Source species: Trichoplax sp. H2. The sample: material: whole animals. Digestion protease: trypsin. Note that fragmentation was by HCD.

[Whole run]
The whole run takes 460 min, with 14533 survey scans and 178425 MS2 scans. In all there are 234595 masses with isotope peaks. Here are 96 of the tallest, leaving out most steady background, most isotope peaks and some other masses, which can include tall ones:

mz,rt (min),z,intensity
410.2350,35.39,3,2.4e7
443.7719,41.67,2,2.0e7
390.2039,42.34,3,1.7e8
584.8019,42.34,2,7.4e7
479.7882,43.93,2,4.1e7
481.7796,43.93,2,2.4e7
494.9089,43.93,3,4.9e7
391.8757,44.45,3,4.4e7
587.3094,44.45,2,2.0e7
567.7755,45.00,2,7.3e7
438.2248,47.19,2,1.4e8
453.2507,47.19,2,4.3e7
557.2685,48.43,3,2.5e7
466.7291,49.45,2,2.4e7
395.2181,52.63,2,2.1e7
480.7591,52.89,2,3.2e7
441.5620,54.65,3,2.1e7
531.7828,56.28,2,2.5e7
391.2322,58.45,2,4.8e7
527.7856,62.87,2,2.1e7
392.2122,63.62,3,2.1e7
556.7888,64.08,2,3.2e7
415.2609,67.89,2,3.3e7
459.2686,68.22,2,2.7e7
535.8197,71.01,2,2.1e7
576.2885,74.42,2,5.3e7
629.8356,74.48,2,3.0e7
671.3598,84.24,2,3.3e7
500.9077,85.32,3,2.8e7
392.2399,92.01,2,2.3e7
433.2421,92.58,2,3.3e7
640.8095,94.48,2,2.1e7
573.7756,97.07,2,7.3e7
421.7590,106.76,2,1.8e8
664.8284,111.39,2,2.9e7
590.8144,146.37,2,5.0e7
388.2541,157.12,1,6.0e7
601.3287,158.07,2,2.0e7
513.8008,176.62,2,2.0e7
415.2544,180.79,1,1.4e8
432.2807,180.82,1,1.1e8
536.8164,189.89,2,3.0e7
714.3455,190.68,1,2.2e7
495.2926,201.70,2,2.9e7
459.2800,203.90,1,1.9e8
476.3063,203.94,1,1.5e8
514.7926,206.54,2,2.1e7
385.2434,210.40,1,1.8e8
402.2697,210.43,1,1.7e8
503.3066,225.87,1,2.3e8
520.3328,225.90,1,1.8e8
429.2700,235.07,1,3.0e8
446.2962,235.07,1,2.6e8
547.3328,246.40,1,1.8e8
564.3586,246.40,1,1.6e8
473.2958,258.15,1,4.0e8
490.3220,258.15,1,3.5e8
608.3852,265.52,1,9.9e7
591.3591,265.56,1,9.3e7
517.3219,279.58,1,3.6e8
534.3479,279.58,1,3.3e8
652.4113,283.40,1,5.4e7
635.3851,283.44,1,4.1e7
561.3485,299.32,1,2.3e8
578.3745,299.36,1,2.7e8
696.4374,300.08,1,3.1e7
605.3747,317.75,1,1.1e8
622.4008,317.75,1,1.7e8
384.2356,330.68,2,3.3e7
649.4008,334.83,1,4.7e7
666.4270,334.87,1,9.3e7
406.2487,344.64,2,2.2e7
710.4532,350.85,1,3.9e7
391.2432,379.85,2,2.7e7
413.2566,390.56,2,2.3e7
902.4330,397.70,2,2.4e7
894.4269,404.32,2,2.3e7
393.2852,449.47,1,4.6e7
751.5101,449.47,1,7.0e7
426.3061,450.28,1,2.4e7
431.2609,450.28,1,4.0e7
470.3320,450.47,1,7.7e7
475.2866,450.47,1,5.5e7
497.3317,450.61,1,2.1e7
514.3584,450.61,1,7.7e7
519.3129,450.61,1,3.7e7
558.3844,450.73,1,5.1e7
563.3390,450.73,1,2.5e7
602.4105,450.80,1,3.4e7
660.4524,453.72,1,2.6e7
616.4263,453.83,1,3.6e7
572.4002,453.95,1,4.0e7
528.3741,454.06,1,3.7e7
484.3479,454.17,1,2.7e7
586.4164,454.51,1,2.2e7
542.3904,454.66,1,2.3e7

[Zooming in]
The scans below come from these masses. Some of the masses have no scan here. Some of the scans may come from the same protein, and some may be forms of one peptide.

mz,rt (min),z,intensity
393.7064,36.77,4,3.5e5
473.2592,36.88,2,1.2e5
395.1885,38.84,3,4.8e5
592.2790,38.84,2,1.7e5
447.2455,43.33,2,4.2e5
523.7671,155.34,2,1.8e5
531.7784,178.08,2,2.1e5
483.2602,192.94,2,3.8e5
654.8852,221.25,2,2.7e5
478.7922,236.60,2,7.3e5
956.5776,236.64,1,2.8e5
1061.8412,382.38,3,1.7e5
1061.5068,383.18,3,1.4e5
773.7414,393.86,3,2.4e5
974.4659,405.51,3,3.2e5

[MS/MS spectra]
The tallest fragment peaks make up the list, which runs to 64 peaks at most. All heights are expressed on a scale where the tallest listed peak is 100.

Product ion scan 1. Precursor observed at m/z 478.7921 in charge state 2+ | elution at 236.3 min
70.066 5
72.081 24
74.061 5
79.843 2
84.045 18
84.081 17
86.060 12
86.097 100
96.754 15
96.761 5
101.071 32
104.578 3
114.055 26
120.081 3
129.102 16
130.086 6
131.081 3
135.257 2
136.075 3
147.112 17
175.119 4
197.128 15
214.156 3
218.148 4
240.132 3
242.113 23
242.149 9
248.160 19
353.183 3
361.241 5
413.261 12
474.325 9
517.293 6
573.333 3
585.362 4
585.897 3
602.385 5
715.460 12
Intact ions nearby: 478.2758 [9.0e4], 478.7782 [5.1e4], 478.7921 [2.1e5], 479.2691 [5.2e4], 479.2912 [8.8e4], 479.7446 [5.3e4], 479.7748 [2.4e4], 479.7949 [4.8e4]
Ranked matches:
- (ac)-AQIQLLTK	0.99
Source protein: Glutathione S-transferase omega (TRIADDRAFT_62357, B3SDJ8, Trichoplax adhaerens)
Assigned peaks: 74.061: imm T | 84.045: imm Q-17 | 84.081: imm K-17 | 86.060: a1 | 86.097: imm L/I | 101.071: imm Q | 114.055: b1 | 129.102: y1-18 | 130.086: y1-17 | 147.112: y1 | 214.156: QI-28 internal | 242.113: b2 | 242.149: QI internal | 248.160: y2 | 361.241: y3 | 413.261: y7-18(2+) | 474.325: y4 | 585.362: y5-17 | 602.385: y5 | 715.460: y6

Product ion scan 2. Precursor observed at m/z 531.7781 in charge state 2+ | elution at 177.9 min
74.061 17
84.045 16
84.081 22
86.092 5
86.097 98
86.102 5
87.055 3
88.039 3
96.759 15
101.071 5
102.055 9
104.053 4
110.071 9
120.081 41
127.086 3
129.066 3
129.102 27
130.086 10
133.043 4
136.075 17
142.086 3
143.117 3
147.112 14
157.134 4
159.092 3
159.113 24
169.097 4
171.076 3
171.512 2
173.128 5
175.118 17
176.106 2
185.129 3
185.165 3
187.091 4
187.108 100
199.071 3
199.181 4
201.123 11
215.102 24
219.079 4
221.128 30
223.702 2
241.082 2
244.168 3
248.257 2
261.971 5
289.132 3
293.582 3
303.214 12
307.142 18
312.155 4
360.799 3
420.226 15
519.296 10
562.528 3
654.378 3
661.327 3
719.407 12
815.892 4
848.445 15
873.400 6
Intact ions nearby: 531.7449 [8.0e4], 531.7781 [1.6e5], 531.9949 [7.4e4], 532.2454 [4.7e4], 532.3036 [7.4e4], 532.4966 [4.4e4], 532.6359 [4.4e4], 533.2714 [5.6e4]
Ranked matches:
- DVESIVLC(cam)K	0.99
Source protein: 26S proteasome non-ATPase regulatory subunit 13 (TRIADDRAFT_64377, B3SC01, Trichoplax adhaerens)
Assigned peaks: 84.045: imm E-18 | 84.081: imm K-17 | 86.097: imm L/I | 88.039: a1 | 102.055: imm E | 129.102: y1-18 | 130.086: y1-17 | 133.043: imm C(cam) | 147.112: y1 | 173.128: SI-28 internal | 187.108: a2 | 201.123: SI internal | 215.102: b2 | 289.132: y2-18 | 307.142: y2 | 420.226: y3 | 519.296: y4 | 719.407: y6 | 848.445: y7

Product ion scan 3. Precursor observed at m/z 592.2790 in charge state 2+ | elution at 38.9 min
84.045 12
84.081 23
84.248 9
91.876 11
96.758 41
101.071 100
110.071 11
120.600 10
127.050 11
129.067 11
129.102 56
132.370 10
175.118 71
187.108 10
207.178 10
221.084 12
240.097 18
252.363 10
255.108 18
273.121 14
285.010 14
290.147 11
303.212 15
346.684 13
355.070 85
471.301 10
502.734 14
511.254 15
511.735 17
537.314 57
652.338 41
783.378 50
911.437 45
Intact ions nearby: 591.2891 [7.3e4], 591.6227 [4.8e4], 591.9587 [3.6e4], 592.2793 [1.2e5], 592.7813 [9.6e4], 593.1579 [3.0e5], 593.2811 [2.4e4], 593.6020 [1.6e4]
Ranked matches:
- GSQQMDAYKR	0.99
Source protein: Glutathione S-transferase omega (TRIADDRAFT_62357, B3SDJ8, Trichoplax adhaerens)
Assigned peaks: 84.045: imm Q-17 | 84.081: imm K-17 | 101.071: imm Q | 127.050: b2-18 | 175.118: y1 | 255.108: b3-18 | 273.121: b3 | 303.212: y2 | 511.735: y8-17(2+) | 537.314: y4 | 652.338: y5 | 783.378: y6 | 911.437: y7

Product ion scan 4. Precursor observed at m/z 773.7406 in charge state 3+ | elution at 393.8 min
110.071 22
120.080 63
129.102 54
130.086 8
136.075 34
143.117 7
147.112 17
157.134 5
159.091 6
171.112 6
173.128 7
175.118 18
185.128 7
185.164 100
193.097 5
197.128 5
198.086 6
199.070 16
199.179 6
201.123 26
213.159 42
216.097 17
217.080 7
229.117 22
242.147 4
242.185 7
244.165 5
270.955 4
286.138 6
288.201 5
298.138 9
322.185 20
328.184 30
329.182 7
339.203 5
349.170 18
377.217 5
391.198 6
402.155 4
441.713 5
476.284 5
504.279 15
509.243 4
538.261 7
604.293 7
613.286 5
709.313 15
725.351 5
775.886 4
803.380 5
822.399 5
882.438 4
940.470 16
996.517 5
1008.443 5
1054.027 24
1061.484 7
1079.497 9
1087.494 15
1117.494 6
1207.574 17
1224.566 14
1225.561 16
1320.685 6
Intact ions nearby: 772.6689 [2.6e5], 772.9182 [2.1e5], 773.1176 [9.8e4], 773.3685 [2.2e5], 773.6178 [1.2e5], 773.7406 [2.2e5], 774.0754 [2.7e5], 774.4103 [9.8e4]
Ranked matches:
- VLDLSQLTELKEQISSWSDK	0.99
Source protein: 26S proteasome non-ATPase regulatory subunit 13 (TRIADDRAFT_64377, B3SC01, Trichoplax adhaerens)
Assigned peaks: 129.102: y1-18 | 130.086: y1-17 | 147.112: y1 | 159.091: imm W | 185.164: a2 | 213.159: b2 | 328.184: b3 | 329.182: LSQ internal | 349.170: y3 | 604.293: y10(2+) | 709.313: y6 | 775.886: y13(2+) | 822.399: y7 | 996.517: y17(2+) | 1054.027: y18(2+) | 1061.484: y9-18 | 1079.497: y9 | 1207.574: y10 | 1320.685: y11

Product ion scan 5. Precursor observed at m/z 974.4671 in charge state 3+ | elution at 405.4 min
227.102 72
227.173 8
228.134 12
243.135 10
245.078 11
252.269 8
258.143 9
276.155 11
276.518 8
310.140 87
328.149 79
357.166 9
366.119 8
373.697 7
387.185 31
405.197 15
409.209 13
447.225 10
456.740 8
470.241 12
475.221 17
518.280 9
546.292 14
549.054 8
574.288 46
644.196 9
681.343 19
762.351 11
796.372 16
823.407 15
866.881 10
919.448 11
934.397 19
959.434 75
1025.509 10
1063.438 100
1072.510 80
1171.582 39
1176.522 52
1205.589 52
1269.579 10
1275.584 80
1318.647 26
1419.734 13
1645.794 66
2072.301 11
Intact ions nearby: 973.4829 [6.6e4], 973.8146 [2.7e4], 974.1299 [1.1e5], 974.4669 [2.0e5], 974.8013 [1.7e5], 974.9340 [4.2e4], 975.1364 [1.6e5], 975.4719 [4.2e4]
Ranked matches:
- IPC(cam)VEYGDEIVPETFVIYDYLEEK isolated at M+1	0.99
Source protein: Glutathione S-transferase omega (TRIADDRAFT_62357, B3SDJ8, Trichoplax adhaerens)
Assigned peaks: 227.102: PE internal | 243.135: EI internal | 245.078: DE internal | 258.143: y2-18 | 276.155: y2 | 310.140: PET-18 internal | 328.149: PET internal | 387.185: y3-18 | 405.197: y3 | 470.241: b4 | 518.280: y4 | 574.288: PETFV internal | 681.343: y5 | 762.351: b6 | 796.372: y6 | 823.407: y13(2+) | 934.397: b8 | 959.434: y7 | 1063.438: b9 | 1072.510: y8 | 1171.582: y9 | 1176.522: b10 | 1275.584: b11 | 1318.647: y10 | 1645.794: y13

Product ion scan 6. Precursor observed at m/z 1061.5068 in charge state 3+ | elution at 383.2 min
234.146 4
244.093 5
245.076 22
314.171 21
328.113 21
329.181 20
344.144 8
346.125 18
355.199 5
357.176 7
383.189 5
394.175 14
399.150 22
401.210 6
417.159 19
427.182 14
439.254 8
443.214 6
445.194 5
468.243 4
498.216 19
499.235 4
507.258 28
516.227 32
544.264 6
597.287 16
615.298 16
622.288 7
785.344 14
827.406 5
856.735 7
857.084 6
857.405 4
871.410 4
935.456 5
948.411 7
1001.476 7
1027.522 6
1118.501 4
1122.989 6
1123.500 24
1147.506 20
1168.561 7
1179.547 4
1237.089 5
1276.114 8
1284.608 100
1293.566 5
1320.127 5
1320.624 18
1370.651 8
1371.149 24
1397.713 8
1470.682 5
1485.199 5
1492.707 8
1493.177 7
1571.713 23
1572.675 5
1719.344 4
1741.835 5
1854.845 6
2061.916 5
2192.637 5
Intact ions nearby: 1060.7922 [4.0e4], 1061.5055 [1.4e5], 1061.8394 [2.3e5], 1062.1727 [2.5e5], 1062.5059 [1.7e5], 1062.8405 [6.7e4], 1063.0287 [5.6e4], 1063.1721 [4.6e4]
Ranked matches:
- VVDETAPLLDEMQGITSVHAQYYDLC(cam)SK	0.99
Source protein: 26S proteasome non-ATPase regulatory subunit 13 (TRIADDRAFT_64377, B3SC01, Trichoplax adhaerens)
Assigned peaks: 234.146: y2 | 245.076: DE internal | 314.171: b3 | 328.113: DET-18 internal | 344.144: VDE internal | 346.125: DET internal | 394.175: y3 | 417.159: DETA internal | 439.254: PLLD internal | 443.214: b4 | 445.194: VDET internal | 507.258: y4 | 544.264: b5 | 597.287: b6-18 | 615.298: b6 | 622.288: y5 | 785.344: y6 | 871.410: y15(2+) | 935.456: y16(2+) | 948.411: y7 | 1122.989: y19(2+) | 1147.506: y9 | 1179.547: y20(2+) | 1276.114: y22-17(2+) | 1284.608: y22(2+) | 1320.127: y23(2+) | 1370.651: y24(2+) | 1470.682: y12 | 1492.707: y26(2+) | 1571.713: y13 | 1741.835: y15

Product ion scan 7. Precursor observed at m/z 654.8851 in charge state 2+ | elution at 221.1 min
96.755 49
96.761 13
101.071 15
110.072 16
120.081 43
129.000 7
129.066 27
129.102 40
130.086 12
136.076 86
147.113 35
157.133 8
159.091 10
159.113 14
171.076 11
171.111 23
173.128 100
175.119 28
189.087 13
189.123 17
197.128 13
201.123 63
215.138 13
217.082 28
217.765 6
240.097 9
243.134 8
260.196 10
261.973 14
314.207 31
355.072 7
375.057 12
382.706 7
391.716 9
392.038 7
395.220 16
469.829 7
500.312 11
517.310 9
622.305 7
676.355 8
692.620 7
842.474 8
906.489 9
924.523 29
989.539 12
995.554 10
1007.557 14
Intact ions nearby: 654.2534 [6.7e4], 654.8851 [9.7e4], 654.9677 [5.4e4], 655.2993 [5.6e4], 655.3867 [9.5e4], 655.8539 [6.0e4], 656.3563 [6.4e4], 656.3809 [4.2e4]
Ranked matches:
- SLLAGRPNPTIGL	0.99
Source protein: Glutathione S-transferase omega (TRIADDRAFT_62357, B3SDJ8, Trichoplax adhaerens)
Assigned peaks: 171.111: y2-18 | 173.128: a2 | 189.123: y2 | 201.123: b2 | 314.207: b3 | 500.312: y5 | 924.523: y9 | 989.539: b10-18 | 995.554: y10 | 1007.557: b10

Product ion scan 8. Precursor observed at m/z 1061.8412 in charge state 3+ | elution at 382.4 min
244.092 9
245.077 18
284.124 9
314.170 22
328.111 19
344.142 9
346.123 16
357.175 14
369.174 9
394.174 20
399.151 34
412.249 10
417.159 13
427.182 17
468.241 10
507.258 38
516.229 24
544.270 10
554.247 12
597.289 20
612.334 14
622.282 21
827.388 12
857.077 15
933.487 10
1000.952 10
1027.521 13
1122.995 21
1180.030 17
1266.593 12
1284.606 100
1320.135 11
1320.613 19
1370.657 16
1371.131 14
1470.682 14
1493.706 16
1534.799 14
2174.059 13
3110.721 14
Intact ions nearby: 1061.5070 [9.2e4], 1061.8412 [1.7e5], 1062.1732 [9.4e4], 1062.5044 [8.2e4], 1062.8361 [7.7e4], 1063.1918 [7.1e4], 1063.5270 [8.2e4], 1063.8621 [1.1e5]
Ranked matches:
- VVDETAPLLDEMQGITSVHAQYYDLC(cam)SK isolated at M+1	0.90
Source protein: 26S proteasome non-ATPase regulatory subunit 13 (TRIADDRAFT_64377, B3SC01, Trichoplax adhaerens)
Assigned peaks: 245.077: DE internal | 314.170: b3 | 328.111: DET-18 internal | 344.142: VDE internal | 346.123: DET internal | 394.174: y3 | 417.159: DETA internal | 507.258: y4 | 544.270: b5 | 597.289: b6-18 | 622.282: y5 | 1000.952: y17(2+) | 1122.995: y19(2+) | 1284.606: y22(2+) | 1320.135: y23(2+) | 1370.657: y24(2+) | 1470.682: y12

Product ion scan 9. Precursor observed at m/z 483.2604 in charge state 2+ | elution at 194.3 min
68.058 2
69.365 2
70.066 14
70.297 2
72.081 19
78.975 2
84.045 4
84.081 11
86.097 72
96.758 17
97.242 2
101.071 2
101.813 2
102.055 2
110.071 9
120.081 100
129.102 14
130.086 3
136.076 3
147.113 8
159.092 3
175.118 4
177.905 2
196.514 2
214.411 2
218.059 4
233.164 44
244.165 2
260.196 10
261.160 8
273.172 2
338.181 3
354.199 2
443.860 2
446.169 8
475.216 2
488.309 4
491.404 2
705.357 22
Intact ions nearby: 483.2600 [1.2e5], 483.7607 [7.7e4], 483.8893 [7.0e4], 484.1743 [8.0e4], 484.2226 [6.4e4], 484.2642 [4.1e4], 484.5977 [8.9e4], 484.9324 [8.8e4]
Ranked matches:
- FLGC(cam)IDLK	0.90
Source protein: 26S proteasome non-ATPase regulatory subunit 13 (TRIADDRAFT_64377, B3SC01, Trichoplax adhaerens)
Assigned peaks: 84.081: imm K-17 | 86.097: imm L/I | 120.081: imm F | 129.102: y1-18 | 130.086: y1-17 | 147.113: y1 | 218.059: GC(cam) internal | 233.164: a2 | 260.196: y2 | 261.160: b2 | 446.169: GC(cam)ID internal | 488.309: y4 | 705.357: y6

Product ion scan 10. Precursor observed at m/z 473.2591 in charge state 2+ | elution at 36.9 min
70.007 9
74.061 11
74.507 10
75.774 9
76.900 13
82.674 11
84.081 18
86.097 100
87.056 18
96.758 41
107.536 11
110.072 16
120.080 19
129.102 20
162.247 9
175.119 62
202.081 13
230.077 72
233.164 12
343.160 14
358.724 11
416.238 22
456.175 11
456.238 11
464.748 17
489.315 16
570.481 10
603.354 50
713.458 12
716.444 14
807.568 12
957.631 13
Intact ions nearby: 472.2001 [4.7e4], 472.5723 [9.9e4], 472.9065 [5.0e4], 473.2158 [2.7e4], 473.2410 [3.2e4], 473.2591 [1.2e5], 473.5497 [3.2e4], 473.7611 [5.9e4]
Ranked matches:
- NDLNSVKR	0.99
Source protein: 26S proteasome non-ATPase regulatory subunit 13 (TRIADDRAFT_64377, B3SC01, Trichoplax adhaerens)
Assigned peaks: 84.081: imm K-17 | 86.097: imm L/I | 87.056: a1 | 175.119: y1 | 202.081: a2 | 230.077: b2 | 343.160: b3 | 358.724: y6(2+) | 416.238: y7(2+) | 464.748: precursor-17(2+) | 489.315: y4 | 603.354: y5 | 716.444: y6

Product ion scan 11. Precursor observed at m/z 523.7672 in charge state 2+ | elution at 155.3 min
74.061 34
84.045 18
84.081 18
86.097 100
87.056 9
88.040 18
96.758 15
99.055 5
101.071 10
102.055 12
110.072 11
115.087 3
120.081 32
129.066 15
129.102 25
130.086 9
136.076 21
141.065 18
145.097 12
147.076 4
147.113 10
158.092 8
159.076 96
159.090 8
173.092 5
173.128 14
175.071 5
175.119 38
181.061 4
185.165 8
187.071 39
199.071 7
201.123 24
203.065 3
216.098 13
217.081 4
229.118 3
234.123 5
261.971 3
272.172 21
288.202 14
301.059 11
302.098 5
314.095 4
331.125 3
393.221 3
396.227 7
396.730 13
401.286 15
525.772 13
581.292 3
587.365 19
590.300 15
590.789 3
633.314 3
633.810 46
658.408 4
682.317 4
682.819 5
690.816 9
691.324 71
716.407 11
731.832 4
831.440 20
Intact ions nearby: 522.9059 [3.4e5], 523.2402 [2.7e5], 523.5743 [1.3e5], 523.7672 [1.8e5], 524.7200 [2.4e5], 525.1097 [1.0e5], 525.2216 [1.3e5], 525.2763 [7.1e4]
Ranked matches:
- TNDEWIIR	0.99
Source protein: 26S proteasome non-ATPase regulatory subunit 13 (TRIADDRAFT_64377, B3SC01, Trichoplax adhaerens)
Assigned peaks: 74.061: a1 | 84.045: imm E-18 | 86.097: imm L/I | 87.056: imm N | 88.040: imm D | 102.055: imm E | 158.092: y1-17 | 159.090: imm W | 175.119: y1 | 199.071: b2-17 | 216.098: b2 | 288.202: y2 | 314.095: b3-17 | 331.125: b3 | 401.286: y3 | 587.365: y4 | 716.407: y5 | 831.440: y6

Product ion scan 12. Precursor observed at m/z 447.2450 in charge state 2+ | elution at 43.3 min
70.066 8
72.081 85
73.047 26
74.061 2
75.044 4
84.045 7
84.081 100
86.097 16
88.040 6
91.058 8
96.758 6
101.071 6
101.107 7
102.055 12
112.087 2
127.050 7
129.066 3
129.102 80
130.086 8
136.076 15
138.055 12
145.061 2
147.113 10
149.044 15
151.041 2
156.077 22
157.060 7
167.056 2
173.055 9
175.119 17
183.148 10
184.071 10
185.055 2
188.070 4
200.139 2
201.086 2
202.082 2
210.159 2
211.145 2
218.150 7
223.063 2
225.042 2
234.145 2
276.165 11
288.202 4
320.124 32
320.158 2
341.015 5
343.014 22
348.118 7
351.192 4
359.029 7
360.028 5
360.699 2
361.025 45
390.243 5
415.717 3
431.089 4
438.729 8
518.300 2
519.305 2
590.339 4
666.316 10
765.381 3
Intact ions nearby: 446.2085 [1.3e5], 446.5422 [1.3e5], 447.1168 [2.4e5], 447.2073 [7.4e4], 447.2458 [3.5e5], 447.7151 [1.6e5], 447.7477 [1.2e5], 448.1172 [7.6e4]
Ranked matches:
- KVNFETR	0.95
Source protein: Glutathione S-transferase omega (TRIADDRAFT_62357, B3SDJ8, Trichoplax adhaerens)
Assigned peaks: 72.081: imm V | 74.061: imm T | 84.045: imm E-18 | 84.081: imm K-17 | 101.107: a1 | 102.055: imm E | 112.087: imm R-17 | 175.119: y1 | 210.159: b2-18 | 211.145: b2-17 | 276.165: y2 | 438.729: precursor-17(2+) | 666.316: y5 | 765.381: y6

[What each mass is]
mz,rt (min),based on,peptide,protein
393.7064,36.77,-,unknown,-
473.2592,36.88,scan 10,NDLNSVKR,26S proteasome non-ATPase regulatory subunit 13 (B3SC01)
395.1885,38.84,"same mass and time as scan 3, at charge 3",GSQQMDAYKR,Glutathione S-transferase omega (B3SDJ8)
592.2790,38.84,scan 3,GSQQMDAYKR,Glutathione S-transferase omega (B3SDJ8)
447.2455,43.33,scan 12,KVNFETR,Glutathione S-transferase omega (B3SDJ8)
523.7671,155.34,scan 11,TNDEWIIR,26S proteasome non-ATPase regulatory subunit 13 (B3SC01)
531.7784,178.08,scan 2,DVESIVLC(cam)K,26S proteasome non-ATPase regulatory subunit 13 (B3SC01)
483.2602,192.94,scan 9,FLGC(cam)IDLK,26S proteasome non-ATPase regulatory subunit 13 (B3SC01)
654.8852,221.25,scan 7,SLLAGRPNPTIGL,Glutathione S-transferase omega (B3SDJ8)
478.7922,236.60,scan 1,(ac)-AQIQLLTK,Glutathione S-transferase omega (B3SDJ8)
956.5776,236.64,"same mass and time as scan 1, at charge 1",(ac)-AQIQLLTK,Glutathione S-transferase omega (B3SDJ8)
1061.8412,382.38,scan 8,VVDETAPLLDEMQGITSVHAQYYDLC(cam)SK isolated at M+1,26S proteasome non-ATPase regulatory subunit 13 (B3SC01)
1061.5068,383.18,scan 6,VVDETAPLLDEMQGITSVHAQYYDLC(cam)SK,26S proteasome non-ATPase regulatory subunit 13 (B3SC01)
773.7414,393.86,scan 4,VLDLSQLTELKEQISSWSDK,26S proteasome non-ATPase regulatory subunit 13 (B3SC01)
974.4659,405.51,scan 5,IPC(cam)VEYGDEIVPETFVIYDYLEEK isolated at M+1,Glutathione S-transferase omega (B3SDJ8)

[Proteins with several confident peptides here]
- Scans 1, 3, 5, 7 and 12: 5 peptides of Glutathione S-transferase omega (TRIADDRAFT_62357, B3SDJ8, Trichoplax adhaerens). These scans cover residues 2-9, 68-91, 96-105, 217-223 and 229-241 of its 241 residues.
- Scans 2, 4, 6, 8, 9, 10 and 11: 6 peptides of 26S proteasome non-ATPase regulatory subunit 13 (TRIADDRAFT_64377, B3SC01, Trichoplax adhaerens). These scans cover residues 113-121, 132-167, 185-192, 234-241 and 346-365 of its 382 residues.